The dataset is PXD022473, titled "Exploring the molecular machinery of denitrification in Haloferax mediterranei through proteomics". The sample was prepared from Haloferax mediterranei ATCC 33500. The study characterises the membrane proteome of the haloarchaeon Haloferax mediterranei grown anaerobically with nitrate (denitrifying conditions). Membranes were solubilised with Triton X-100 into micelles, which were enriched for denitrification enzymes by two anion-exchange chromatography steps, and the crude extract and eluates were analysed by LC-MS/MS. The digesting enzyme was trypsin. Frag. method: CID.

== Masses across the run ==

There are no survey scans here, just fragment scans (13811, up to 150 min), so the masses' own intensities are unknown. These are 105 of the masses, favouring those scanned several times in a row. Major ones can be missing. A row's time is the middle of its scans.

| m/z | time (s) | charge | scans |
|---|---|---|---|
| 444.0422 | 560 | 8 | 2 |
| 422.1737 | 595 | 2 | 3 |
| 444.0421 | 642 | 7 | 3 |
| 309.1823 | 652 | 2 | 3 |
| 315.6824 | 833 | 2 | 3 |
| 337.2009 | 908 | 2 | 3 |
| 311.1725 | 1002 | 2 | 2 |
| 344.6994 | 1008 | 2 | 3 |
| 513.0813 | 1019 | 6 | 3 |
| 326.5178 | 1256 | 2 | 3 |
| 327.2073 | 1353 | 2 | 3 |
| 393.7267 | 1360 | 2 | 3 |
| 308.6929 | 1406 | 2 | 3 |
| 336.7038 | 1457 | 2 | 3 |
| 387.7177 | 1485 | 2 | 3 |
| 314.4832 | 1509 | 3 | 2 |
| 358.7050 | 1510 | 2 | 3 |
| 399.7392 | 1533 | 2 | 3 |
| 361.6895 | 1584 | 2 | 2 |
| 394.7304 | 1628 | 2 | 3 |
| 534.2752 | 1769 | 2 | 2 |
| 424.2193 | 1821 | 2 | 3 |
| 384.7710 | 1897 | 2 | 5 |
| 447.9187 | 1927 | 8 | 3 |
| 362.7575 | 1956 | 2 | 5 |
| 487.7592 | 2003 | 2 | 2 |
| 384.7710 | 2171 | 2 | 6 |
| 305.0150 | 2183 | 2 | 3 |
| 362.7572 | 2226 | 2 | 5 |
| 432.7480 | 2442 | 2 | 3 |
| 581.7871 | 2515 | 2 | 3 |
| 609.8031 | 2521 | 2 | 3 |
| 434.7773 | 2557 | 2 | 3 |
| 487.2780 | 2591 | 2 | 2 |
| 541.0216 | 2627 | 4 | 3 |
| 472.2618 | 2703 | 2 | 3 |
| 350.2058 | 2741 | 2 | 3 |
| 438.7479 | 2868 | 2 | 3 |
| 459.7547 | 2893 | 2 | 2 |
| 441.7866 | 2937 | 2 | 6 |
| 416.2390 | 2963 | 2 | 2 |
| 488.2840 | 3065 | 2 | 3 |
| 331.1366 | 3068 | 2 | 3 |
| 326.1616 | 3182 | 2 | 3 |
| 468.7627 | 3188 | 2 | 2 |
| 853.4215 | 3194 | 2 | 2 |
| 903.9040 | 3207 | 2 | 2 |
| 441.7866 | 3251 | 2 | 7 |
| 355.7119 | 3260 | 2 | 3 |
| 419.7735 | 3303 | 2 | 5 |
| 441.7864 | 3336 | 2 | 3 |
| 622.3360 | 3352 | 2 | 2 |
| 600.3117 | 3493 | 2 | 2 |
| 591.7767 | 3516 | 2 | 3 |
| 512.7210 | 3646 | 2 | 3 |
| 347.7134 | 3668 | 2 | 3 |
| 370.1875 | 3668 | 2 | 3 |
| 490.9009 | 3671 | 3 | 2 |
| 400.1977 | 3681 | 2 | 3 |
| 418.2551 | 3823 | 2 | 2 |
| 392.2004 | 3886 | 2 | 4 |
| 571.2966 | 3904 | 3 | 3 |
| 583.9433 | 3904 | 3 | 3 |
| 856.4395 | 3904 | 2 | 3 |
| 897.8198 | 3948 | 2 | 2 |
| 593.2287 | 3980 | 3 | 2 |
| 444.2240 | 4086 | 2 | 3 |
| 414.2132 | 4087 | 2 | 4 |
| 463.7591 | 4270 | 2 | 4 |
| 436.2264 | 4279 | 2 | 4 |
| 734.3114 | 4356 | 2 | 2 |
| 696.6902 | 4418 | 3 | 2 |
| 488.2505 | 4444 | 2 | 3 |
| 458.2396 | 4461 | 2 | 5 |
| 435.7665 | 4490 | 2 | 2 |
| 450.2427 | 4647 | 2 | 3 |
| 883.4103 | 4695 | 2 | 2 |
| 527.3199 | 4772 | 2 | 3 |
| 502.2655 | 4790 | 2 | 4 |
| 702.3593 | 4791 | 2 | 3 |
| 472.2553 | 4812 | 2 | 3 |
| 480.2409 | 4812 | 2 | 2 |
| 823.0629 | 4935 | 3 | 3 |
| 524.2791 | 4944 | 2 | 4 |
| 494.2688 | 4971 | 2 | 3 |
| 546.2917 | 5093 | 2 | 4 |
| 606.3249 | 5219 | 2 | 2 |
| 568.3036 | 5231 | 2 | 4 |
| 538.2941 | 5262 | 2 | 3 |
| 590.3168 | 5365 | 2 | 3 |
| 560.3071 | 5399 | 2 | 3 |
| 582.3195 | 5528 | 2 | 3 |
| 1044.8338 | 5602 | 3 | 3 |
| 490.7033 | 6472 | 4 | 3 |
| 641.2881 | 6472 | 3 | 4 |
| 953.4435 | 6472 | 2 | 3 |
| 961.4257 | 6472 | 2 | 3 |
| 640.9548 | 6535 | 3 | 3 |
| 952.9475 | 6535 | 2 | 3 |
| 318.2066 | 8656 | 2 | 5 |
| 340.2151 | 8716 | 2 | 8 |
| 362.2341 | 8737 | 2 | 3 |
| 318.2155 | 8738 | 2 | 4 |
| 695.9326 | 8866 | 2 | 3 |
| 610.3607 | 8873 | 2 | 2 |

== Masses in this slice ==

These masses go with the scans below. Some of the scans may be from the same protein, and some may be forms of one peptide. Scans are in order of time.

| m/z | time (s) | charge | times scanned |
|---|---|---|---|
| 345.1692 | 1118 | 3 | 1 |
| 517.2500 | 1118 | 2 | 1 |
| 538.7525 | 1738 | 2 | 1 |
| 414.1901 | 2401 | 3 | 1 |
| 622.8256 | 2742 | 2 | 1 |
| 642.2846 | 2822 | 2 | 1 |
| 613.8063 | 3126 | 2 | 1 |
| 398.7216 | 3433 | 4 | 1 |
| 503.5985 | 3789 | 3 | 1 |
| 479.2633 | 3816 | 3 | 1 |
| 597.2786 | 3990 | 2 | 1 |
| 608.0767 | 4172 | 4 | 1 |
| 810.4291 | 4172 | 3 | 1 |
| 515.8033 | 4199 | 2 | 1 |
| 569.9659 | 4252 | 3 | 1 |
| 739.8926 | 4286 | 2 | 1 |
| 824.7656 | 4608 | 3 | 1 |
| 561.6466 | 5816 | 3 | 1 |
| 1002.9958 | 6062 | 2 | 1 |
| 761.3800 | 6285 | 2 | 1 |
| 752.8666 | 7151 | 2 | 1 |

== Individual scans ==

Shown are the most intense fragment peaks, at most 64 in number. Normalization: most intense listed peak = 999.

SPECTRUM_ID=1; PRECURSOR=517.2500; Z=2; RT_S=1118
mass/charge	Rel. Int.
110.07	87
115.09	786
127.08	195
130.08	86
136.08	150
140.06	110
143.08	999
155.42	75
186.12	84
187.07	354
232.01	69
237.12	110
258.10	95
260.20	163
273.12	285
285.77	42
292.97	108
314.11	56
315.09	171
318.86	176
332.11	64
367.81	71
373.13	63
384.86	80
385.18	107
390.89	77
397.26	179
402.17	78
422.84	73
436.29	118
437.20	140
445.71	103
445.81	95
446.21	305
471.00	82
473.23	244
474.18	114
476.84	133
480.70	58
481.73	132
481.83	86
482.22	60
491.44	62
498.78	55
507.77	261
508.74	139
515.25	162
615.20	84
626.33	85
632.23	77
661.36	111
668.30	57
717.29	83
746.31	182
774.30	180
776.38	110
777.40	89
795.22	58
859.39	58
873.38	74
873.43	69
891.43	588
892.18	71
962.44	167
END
Top hit: AADDTYHLK (99%)
Interpreted peaks:
H immonium 110.07
a2 115.09
b2 143.08
internal AD 187.07
b3 258.10
y2 260.20
internal DDT 332.11
b4 373.13
y3 397.26
internal TYH 402.17
y7-H2O^2+ 437.20
y7^2+ 446.21
y8-NH3^2+ 473.23
b5 474.18
y8^2+ 481.73
p-NH3^2+ 508.74
y5 661.36
a7 746.31
b7 774.30
y6 776.38
y7-H2O 873.43
y7 891.43
y8 962.44

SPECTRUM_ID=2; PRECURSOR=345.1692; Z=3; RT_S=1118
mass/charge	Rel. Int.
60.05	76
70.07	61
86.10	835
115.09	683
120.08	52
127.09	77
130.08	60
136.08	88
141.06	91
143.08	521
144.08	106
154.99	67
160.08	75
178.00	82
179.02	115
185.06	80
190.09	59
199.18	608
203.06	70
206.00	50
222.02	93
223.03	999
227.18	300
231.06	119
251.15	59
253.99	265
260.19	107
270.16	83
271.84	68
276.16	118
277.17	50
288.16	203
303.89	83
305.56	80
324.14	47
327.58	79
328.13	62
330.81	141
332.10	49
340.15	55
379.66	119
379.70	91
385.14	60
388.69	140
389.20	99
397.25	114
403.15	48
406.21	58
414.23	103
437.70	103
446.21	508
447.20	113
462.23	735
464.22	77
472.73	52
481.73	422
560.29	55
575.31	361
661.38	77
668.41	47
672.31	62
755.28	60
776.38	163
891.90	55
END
Same neutral mass as scan 1, in a different charge state and at about the same time. The peaks in common include that scan's b2, y2, y3, y5, y6, y7^2+ and y8^2+.
Top hit: AADDTYHLK (99%)
Interpreted peaks:
L/I immonium 86.10
a2 115.09
y1-NH3 130.08
Y immonium 136.08
b2 143.08
y2 260.19
y6-H2O^2+ 379.70
y6^2+ 388.69
y3 397.25
y7-NH3^2+ 437.70
y7^2+ 446.21
y8-H2O^2+ 472.73
y8^2+ 481.73
y5 661.38
y6 776.38

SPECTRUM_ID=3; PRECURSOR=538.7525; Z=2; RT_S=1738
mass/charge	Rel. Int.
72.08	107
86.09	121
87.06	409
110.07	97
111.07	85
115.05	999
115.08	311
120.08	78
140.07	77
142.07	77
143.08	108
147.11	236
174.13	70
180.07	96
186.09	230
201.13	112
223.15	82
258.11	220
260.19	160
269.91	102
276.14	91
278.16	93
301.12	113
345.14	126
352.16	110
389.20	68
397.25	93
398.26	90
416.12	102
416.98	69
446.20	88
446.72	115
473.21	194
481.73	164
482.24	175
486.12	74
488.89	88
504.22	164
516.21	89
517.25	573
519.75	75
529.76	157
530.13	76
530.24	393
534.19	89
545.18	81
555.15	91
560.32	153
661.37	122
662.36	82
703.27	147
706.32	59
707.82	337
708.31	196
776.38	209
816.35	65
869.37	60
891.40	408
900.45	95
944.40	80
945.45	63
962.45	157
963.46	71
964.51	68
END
Against scan 2, the neutral mass is about 43.00 Da heavier. Recurring here: scan 2's y3, y5, y6 and y8^2+. Moved by the same mass: scan 2's b2 to 186.09.
Top hit: [Carbamyl]-AADDTYHLK (85%); none of these (15%)
Interpreted peaks:
a1 87.06
H immonium 110.07
b1 115.05
y1 147.11
b2 186.09
b3 301.12
y3 397.25
y8-NH3^2+ 473.21
y8^2+ 481.73
p-H2O^2+ 529.76
p-NH3^2+ 530.24
y4 560.32
y5 661.37
y6 776.38
y7 891.40
y8 962.45

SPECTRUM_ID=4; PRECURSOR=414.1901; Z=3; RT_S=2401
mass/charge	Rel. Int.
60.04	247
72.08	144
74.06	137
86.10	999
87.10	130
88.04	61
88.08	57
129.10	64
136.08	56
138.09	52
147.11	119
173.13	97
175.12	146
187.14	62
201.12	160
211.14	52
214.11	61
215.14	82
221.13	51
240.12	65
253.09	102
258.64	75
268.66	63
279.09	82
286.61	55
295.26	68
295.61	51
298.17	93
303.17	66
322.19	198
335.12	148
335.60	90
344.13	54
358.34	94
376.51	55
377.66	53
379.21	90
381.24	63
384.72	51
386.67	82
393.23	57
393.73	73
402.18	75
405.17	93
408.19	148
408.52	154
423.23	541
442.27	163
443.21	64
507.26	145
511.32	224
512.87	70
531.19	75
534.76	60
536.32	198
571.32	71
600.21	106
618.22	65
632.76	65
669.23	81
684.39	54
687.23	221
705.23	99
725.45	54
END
Top hit: DHYDSSLTFR (99%)
Interpreted peaks:
S immonium 60.04
T immonium 74.06
L/I immonium 86.10
Y immonium 136.08
internal SL-CO 173.13
y1 175.12
internal SL 201.12
b2 253.09
y4^2+ 268.66
internal YD 279.09
y5-H2O^2+ 303.17
y2 322.19
p-H2O^3+ 408.19
p-H2O^3+ isotope 408.52
y3 423.23
b4 531.19
y4 536.32
b5-H2O 600.21
b5 618.22
b6-H2O 687.23
b6 705.23

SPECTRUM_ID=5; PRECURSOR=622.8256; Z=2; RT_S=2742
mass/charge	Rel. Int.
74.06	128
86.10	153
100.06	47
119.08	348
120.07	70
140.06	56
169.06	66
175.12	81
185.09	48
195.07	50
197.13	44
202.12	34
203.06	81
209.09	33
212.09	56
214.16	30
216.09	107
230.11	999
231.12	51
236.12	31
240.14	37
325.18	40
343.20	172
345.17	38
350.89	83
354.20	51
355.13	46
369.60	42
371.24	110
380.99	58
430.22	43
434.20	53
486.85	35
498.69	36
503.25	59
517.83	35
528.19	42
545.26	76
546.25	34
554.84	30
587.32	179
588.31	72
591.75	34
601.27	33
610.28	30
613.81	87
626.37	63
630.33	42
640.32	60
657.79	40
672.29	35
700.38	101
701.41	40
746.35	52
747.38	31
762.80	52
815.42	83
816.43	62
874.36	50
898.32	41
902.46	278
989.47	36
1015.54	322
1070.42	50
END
Top hit: TQLSDLSEPVR (99%)
Interpreted peaks:
a1 74.06
L/I immonium 86.10
y1 175.12
internal PV 197.13
a2 202.12
b2 230.11
b3 343.20
y3 371.24
b5 545.26
y5 587.32
b6-H2O 640.32
y7 815.42
y8 902.46
y9 1015.54

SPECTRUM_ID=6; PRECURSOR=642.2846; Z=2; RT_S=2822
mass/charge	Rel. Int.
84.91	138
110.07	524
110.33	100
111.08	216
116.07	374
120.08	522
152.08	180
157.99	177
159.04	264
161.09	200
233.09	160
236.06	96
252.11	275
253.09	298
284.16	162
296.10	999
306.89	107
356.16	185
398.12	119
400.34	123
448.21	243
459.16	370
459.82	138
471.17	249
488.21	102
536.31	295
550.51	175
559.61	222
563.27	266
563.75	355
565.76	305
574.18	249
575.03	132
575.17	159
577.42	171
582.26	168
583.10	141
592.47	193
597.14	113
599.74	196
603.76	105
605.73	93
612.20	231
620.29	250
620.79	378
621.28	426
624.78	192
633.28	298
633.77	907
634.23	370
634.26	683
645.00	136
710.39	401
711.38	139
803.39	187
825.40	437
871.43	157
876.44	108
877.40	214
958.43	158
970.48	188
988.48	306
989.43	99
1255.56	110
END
Compared with scan 4, this peptide measures about 43.01 Da heavier. Recurring here: scan 4's y4. Moved by the same mass: that scan's b2 to 296.10, b4 to 574.18.
Top hit: [Carbamyl]-DHYDSSLTFR (90%)
Interpreted peaks:
H immonium 110.07
F immonium 120.08
b1 159.04
b2 296.10
b3 459.16
y4 536.31
y9^2+ 563.27
b4 574.18
p-H2O^2+ 633.28
p-NH3^2+ 633.77
y6 710.39
y7 825.40
y8-H2O 970.48
y8 988.48

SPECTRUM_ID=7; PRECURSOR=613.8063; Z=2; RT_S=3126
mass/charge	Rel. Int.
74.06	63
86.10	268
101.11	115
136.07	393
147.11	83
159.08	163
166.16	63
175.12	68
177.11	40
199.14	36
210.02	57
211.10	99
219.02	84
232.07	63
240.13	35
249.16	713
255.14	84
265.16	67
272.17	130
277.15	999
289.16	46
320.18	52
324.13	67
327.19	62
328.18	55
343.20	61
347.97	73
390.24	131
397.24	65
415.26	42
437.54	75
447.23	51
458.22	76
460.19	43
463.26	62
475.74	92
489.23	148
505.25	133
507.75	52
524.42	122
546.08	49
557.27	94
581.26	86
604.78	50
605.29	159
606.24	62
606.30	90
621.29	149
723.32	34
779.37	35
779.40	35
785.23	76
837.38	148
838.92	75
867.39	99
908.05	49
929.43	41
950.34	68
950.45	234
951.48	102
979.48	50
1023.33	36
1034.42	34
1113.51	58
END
Top hit: LYLDTYDAPR (99%)
Interpreted peaks:
L/I immonium 86.10
Y immonium 136.07
y1 175.12
a2 249.16
y2 272.17
b2 277.15
b3 390.24
y8^2+ 475.74
y9^2+ 557.27
p-NH3^2+ 605.29
b5 606.30
y5 621.29
y7 837.38
y8 950.45
y9 1113.51

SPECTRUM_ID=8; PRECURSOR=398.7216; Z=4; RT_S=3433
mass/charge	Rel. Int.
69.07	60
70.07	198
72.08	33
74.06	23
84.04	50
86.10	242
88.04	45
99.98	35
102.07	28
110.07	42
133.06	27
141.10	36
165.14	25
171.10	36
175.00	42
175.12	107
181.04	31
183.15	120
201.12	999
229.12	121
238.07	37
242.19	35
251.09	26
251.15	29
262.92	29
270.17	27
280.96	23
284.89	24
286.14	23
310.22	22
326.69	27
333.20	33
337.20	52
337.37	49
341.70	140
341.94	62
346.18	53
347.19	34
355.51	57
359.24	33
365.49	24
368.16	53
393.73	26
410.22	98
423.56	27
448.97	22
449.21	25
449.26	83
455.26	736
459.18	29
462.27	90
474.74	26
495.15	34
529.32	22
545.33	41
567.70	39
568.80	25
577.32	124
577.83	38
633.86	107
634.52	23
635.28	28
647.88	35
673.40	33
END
Top hit: DIPLTEHIQELKR (90%)
Interpreted peaks:
P immonium 70.07
T immonium 74.06
E-H2O immonium 84.04
L/I immonium 86.10
a1 88.04
H immonium 110.07
y1 175.12
a2 201.12
b2 229.12
internal LK 242.19
internal HI 251.15
y5^2+ 337.20
y11^4+ 341.70
internal TEH 368.16
y11^3+ 455.26
y7^2+ 462.27
y4 545.33
y9-NH3^2+ 568.80
y9^2+ 577.32
y10^2+ 633.86
y5 673.40

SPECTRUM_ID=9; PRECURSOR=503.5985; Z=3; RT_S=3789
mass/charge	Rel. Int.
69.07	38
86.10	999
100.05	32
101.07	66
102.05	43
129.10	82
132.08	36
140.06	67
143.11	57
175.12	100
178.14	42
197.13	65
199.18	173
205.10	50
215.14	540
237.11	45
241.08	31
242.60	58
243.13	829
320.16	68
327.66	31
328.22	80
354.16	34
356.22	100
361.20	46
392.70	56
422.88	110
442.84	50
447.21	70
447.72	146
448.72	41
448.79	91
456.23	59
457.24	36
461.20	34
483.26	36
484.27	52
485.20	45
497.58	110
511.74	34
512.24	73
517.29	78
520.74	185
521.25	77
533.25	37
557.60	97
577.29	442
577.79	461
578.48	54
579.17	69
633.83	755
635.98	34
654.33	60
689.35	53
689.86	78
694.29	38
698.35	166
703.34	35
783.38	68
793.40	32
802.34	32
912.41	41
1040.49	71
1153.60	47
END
Top hit: LEILEQEHGVWR (99%)
Interpreted peaks:
L/I immonium 86.10
Q immonium 101.07
E immonium 102.05
y1 175.12
a2 215.14
b2 243.13
a3 328.22
b3 356.22
y2 361.20
y7-H2O^2+ 447.21
y7^2+ 456.23
internal ILEQ 484.27
y8-H2O^2+ 511.74
y8-NH3^2+ 512.24
y4 517.29
y8^2+ 520.74
y9^2+ 577.29
y9^2+ isotope 577.79
y10^2+ 633.83
y5 654.33
y11-H2O^2+ 689.35
y11^2+ 698.35
y6 783.38
y8 1040.49

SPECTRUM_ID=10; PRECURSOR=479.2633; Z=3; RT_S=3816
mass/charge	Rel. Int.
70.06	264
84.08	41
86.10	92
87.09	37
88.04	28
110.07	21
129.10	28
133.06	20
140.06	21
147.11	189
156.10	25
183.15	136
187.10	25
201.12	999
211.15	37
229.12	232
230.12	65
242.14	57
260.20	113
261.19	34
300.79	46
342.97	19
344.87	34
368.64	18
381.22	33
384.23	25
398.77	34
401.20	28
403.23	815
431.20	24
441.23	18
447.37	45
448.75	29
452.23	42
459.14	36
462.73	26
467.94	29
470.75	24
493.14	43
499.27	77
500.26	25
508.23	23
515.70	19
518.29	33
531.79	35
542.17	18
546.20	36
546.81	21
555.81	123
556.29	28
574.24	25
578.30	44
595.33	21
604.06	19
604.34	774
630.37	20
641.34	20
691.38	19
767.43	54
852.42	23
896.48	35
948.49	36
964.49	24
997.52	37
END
Relative to scan 8, this peptide measures about 156.09 Da lighter. The peaks in common include that scan's b2. Moved by the same mass, divided by the ion's charge: that scan's y7^2+ to 384.23 (y6^2+ here), y9^2+ to 499.27 (y8^2+ here), y10^2+ to 555.81 (y9^2+ here), y11^3+ to 403.23 (y10^3+ here).
Top hit: DIPLTEHIQELK (99%)
Interpreted peaks:
P immonium 70.06
L/I immonium 86.10
H immonium 110.07
y1-H2O 129.10
y1 147.11
a2 201.12
b2 229.12
y2 260.20
y6^2+ 384.23
y10^3+ 403.23
internal PLTE 441.23
y7^2+ 448.75
y8^2+ 499.27
y4-NH3 500.26
y9-H2O^2+ 546.81
y9^2+ 555.81
y10-H2O^2+ 595.33
y10^2+ 604.34
y5 630.37
internal PLTEHI 691.38
y6 767.43
y7 896.48
y8 997.52

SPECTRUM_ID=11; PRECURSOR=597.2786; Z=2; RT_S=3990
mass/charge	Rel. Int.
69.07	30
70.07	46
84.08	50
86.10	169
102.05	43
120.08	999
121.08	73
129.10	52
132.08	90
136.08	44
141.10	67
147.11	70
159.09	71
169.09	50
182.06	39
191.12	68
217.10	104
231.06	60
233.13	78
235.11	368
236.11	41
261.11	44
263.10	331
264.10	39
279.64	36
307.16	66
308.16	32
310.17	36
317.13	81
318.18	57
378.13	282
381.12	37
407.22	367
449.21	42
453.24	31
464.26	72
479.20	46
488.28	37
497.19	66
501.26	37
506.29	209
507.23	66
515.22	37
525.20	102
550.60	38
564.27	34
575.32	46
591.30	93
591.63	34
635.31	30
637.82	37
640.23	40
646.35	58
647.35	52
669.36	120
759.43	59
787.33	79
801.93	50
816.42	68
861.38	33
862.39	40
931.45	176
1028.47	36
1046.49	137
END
Top hit: FDDFYVPYK (99%)
Interpreted peaks:
P immonium 70.07
K-NH3 immonium 84.08
F immonium 120.08
y1-H2O 129.10
Y immonium 136.08
y1 147.11
internal DD 231.06
a2 235.11
b2 263.10
y2 310.17
b3 378.13
y3 407.22
y4 506.29
b4 525.20
y5 669.36
b6 787.33
y6 816.42
y7 931.45
y8-H2O 1028.47
y8 1046.49

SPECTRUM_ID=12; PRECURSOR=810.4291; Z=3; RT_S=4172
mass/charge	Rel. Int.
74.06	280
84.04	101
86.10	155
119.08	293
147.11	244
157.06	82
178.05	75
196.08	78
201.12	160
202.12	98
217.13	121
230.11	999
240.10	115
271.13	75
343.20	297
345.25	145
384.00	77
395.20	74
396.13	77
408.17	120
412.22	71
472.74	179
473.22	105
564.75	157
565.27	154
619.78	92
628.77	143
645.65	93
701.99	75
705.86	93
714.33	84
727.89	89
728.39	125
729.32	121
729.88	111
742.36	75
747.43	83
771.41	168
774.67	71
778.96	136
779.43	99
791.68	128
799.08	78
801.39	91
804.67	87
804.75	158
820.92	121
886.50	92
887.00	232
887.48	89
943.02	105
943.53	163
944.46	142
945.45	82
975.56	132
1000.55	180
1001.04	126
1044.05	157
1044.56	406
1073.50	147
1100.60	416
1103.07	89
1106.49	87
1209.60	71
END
Top hit: TQLSDLSEPVRVEPLPHADVVK (90%)
Interpreted peaks:
y1^2+ 74.06
L/I immonium 86.10
y1 147.11
internal LS 201.12
a2 202.12
b2 230.11
b3 343.20
y3 345.25
b4-H2O 412.22
b13^2+ 727.89
b13^2+ isotope 728.39
y7-H2O 747.43
p-NH3^3+ 804.75
y16^2+ 886.50
y17^2+ 943.02
y9 975.56
y18^2+ 1000.55
y19^2+ 1044.05
y20^2+ 1100.60
b11-NH3 1209.60

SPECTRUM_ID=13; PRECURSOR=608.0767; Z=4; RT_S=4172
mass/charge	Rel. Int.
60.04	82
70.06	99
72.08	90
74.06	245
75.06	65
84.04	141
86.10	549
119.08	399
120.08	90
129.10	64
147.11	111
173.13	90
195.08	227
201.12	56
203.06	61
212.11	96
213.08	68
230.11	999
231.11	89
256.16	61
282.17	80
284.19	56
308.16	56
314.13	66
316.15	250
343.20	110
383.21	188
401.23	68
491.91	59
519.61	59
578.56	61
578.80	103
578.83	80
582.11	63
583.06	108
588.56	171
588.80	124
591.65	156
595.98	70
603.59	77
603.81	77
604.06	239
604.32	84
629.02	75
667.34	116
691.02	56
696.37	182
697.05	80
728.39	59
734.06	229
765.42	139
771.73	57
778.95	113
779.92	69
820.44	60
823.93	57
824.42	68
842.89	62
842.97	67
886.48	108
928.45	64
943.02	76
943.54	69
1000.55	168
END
Same neutral mass as scan 12, at another charge and at about the same time. The peaks in common include scan 12's b2, b3, y1, y1^2+, y16^2+, y17^2+ and y18^2+.
Top hit: TQLSDLSEPVRVEPLPHADVVK (90%)
Interpreted peaks:
P immonium 70.06
V immonium 72.08
y1^2+ 74.06
E-H2O immonium 84.04
L/I immonium 86.10
y1-H2O 129.10
y1 147.11
y3^2+ 173.13
b2-H2O 212.11
b2-NH3 213.08
b2 230.11
internal LSD 316.15
b3 343.20
y7^2+ 383.21
p-H2O^4+ 603.59
p-NH3^4+ 603.81
y17^3+ 629.02
y19^3+ 696.37
y20^3+ 734.06
y7 765.42
b15-H2O^2+ 823.93
b15-NH3^2+ 824.42
y15^2+ 842.97
y16^2+ 886.48
y17^2+ 943.02
y18^2+ 1000.55

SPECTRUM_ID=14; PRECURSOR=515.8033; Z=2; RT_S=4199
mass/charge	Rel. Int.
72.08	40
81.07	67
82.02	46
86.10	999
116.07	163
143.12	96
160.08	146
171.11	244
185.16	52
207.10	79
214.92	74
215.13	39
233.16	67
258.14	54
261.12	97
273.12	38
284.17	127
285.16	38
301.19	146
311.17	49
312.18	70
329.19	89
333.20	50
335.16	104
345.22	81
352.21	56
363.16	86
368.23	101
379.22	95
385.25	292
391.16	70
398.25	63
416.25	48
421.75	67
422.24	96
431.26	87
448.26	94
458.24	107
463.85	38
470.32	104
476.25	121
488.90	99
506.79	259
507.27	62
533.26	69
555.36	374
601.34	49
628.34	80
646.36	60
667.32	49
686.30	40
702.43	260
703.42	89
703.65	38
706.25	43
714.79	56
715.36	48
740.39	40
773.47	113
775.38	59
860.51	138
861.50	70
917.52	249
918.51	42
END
Top hit: IGSAFGIPIR (99%)
Interpreted peaks:
L/I immonium 86.10
a2 143.12
b2 171.11
a4 301.19
b4-H2O 311.17
b4 329.19
y3-NH3 368.23
y3 385.25
y8-H2O^2+ 421.75
y8-NH3^2+ 422.24
a5 448.26
b5-H2O 458.24
b5 476.25
p-H2O^2+ 506.79
y5 555.36
b7-H2O 628.34
b7 646.36
y6 702.43
y7 773.47
y8 860.51
y9 917.52

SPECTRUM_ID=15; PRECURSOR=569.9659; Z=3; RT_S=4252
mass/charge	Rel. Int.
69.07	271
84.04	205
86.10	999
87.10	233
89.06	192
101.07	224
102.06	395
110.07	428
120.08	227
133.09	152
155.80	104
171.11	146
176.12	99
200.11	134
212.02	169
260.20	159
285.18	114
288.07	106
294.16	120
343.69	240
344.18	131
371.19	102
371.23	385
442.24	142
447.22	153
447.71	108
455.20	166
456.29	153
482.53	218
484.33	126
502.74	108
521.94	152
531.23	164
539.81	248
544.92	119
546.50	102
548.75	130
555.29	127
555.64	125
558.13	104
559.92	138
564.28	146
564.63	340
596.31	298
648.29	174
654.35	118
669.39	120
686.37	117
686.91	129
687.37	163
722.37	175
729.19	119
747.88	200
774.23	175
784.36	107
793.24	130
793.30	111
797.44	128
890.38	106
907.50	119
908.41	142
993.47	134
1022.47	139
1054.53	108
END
Top hit: unknown

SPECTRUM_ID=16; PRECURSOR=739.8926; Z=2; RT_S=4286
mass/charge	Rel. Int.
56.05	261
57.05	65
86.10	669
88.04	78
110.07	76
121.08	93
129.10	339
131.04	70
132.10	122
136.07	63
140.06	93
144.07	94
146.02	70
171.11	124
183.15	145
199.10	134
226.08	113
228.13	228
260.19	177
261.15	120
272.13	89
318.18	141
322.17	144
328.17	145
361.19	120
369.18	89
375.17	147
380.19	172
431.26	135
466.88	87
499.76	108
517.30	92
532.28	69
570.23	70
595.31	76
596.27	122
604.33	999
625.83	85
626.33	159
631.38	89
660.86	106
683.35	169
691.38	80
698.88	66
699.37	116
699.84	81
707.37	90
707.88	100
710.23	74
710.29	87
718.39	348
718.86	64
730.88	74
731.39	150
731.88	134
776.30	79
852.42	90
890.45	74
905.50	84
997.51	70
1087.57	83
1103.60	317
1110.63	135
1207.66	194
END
Top hit: [Carbamyl]-DIPLTEHIQELK (35%); none of these (65%)
Interpreted peaks:
L/I immonium 86.10
D immonium 88.04
y1-H2O 129.10
y2 260.19
b2 272.13
b3 369.18
internal EHI 380.19
y4 517.30
y10^2+ 604.33
p-H2O^2+ 730.88
p-NH3^2+ 731.39
y8 997.51
y9 1110.63
y10 1207.66

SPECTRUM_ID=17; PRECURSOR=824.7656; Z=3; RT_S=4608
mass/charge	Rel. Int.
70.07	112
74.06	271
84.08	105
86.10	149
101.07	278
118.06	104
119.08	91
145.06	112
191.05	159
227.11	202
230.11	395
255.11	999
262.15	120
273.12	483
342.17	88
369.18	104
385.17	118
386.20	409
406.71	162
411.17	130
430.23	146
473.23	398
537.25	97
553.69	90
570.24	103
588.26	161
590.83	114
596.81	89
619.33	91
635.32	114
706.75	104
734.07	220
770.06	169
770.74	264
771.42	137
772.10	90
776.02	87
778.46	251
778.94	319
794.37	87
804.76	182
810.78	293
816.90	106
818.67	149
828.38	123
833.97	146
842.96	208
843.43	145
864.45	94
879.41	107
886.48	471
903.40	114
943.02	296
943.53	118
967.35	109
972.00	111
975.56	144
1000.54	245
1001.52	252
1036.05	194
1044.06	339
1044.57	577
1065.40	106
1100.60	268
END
Against scan 13, this peptide measures about 43.00 Da heavier. Recurring here: that scan's y1^2+, y15^2+, y16^2+, y17^2+, y18^2+ and y20^3+. Shifted by that mass: scan 13's b3 to 386.20.
Top hit: [Carbamyl]-TQLSDLSEPVRVEPLPHADVVK (90%)
Interpreted peaks:
P immonium 70.07
y1^2+ 74.06
K-NH3 immonium 84.08
L/I immonium 86.10
Q immonium 101.07
b1 145.06
b2-H2O 255.11
b2 273.12
b3-NH3 369.18
b3 386.20
b4 473.23
b5-H2O 570.24
b5 588.26
b11^2+ 635.32
y20^3+ 734.07
y15-H2O^2+ 833.97
y15^2+ 842.96
y16^2+ 886.48
y17^2+ 943.02
y9 975.56
y18^2+ 1000.54
y19^2+ 1044.06
y19^2+ isotope 1044.57
y20^2+ 1100.60

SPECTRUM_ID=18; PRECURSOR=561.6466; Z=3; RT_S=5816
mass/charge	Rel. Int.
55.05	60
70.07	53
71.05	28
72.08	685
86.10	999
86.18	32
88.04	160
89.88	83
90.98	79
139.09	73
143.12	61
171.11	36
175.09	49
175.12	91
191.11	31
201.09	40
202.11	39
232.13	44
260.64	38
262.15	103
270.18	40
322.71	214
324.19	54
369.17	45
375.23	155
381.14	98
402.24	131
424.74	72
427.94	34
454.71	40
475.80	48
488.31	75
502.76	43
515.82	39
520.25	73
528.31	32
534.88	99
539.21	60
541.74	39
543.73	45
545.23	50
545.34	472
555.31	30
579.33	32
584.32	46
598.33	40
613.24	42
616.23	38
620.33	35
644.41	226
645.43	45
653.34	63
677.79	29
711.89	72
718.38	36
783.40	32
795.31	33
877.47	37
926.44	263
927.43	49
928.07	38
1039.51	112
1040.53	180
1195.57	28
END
Top hit: LPVVDETGDLVGLISR (99%)
Interpreted peaks:
P immonium 70.07
V immonium 72.08
L/I immonium 86.10
D immonium 88.04
y1 175.12
y2 262.15
y6^2+ 322.71
y3 375.23
y4 488.31
y5-NH3 528.31
y5 545.34
y6 644.41
b6 653.34
b9 926.44
b10 1039.51

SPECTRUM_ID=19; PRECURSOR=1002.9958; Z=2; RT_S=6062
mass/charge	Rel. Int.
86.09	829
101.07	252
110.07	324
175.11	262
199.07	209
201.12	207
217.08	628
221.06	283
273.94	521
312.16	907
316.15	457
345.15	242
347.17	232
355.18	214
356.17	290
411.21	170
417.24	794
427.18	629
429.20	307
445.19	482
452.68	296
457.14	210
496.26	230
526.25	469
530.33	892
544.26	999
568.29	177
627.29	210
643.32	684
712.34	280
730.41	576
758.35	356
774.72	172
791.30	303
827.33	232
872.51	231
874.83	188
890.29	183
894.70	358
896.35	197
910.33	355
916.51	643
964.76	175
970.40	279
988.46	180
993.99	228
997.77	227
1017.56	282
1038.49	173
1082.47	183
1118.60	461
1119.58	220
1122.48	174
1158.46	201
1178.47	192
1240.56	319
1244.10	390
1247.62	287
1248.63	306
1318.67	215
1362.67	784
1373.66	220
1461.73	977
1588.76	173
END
Top hit: ESLDVVDETTSVAELLER (99%)
Interpreted peaks:
L/I immonium 86.09
b2-H2O 199.07
b2 217.08
b3-H2O 312.16
y3 417.24
b4-H2O 427.18
b4 445.19
b5-H2O 526.25
y4 530.33
b5 544.26
b6 643.32
y6 730.41
b7 758.35
y8 916.51
b9 988.46
p-H2O^2+ 993.99
y9 1017.56
y10 1118.60
y12 1362.67
y13 1461.73
b15 1588.76

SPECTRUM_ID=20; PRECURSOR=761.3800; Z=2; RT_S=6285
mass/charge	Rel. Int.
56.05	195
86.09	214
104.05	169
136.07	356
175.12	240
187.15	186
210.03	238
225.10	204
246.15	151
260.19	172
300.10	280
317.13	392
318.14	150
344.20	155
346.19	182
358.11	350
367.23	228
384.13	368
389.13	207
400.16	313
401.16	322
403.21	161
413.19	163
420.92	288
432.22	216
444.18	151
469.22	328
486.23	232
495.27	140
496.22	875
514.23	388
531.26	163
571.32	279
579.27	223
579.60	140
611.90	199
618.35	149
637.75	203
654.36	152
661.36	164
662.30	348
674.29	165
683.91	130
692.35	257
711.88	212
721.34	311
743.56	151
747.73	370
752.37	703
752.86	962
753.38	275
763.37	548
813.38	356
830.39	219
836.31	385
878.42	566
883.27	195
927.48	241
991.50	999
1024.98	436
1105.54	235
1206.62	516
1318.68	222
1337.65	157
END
Top hit: QGMTILDALM[Oxidation]WAR (98%)
Interpreted peaks:
L/I immonium 86.09
M immonium 104.05
y1 175.12
b3-NH3 300.10
b3 317.13
b4-H2O 400.16
b5-NH3 514.23
b5 531.26
y4 579.27
y5 692.35
p-H2O^2+ 752.37
p-NH3^2+ 752.86
b8-NH3 813.38
b8 830.39
y7 878.42
y8 991.50
y11-H2O 1318.68

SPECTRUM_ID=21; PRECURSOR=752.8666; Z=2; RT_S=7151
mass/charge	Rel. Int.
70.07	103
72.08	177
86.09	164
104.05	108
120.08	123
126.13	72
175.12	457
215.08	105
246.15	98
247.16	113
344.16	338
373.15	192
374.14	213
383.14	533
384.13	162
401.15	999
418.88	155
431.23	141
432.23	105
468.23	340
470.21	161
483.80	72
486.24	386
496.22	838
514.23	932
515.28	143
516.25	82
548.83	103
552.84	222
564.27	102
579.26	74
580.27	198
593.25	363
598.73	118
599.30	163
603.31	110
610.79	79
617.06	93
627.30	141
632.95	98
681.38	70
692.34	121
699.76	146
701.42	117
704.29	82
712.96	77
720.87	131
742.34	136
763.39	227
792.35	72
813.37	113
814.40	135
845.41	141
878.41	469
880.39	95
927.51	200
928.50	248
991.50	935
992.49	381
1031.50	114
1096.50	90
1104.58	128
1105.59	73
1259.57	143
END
Relative to scan 20, this peptide measures about 17.03 Da lighter. Shared peaks include that scan's y1, y4, y5, y7 and y8. Shifted by that mass: that scan's b5 to 514.23, b8 to 813.37.
Top hit: [Gln->pyro-Glu]-QGMTILDALM[Oxidation]WAR (99%)
Interpreted peaks:
L/I immonium 86.09
y1 175.12
y2 246.15
b4-H2O 383.14
b4 401.15
y3 432.23
a5 486.24
b5-H2O 496.22
b5 514.23
y4 579.26
y10^2+ 603.31
b6 627.30
y5 692.34
b7 742.34
y6 763.39
b8 813.37
y7 878.41
y8 991.50
y9 1104.58
b11 1259.57

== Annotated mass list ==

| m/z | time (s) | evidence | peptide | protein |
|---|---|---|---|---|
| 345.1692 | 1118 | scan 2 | AADDTYHLK | sdhB |
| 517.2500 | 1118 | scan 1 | AADDTYHLK | sdhB |
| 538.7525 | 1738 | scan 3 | [Carbamyl]-AADDTYHLK | sdhB |
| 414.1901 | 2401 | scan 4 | DHYDSSLTFR | sdhB |
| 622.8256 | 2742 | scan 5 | TQLSDLSEPVR | sdhB |
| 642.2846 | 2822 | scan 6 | [Carbamyl]-DHYDSSLTFR | sdhB |
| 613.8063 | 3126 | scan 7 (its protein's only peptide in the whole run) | LYLDTYDAPR | phaAa (rests on one peptide) |
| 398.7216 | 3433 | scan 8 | DIPLTEHIQELKR | sdhB |
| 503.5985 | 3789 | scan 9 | LEILEQEHGVWR | sdhB |
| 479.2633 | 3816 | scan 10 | DIPLTEHIQELK | sdhB |
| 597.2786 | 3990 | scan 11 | FDDFYVPYK | sdhB |
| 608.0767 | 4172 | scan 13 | TQLSDLSEPVRVEPLPHADVVK | sdhB |
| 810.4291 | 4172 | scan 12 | TQLSDLSEPVRVEPLPHADVVK | sdhB |
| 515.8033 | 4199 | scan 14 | IGSAFGIPIR | Zinc metalloprotease (M0J0Q4) |
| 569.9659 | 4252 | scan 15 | unassigned | - |
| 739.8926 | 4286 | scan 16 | [Carbamyl]-DIPLTEHIQELK (only a guess) | sdhB, if the peptide is right |
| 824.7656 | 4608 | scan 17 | [Carbamyl]-TQLSDLSEPVRVEPLPHADVVK | sdhB |
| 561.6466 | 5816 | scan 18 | LPVVDETGDLVGLISR | Zinc metalloprotease (M0J0Q4) |
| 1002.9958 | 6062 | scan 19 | ESLDVVDETTSVAELLER | Zinc metalloprotease (M0J0Q4) |
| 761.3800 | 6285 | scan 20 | QGMTILDALM[Oxidation]WAR | sdhB |
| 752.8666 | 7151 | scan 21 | [Gln->pyro-Glu]-QGMTILDALM[Oxidation]WAR | sdhB |

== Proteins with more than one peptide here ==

- Scans 1, 2, 3, 4, 5, 6, 8, 9, 10, 11, 12, 13, 17, 20 and 21: 9 peptides of Succinate dehydrogenase (sdhB, I3R8D6). These scans cover residues 50-58, 74-105, 130-151, 246-257 and 271-283 of its 293 residues. Scan 16 may belong here too.
- Scans 14, 18 and 19: 3 peptides of Zinc metalloprotease (C439_09015, M0J0Q4). These scans cover residues 11-20, 262-279 and 350-365 of its 395 residues.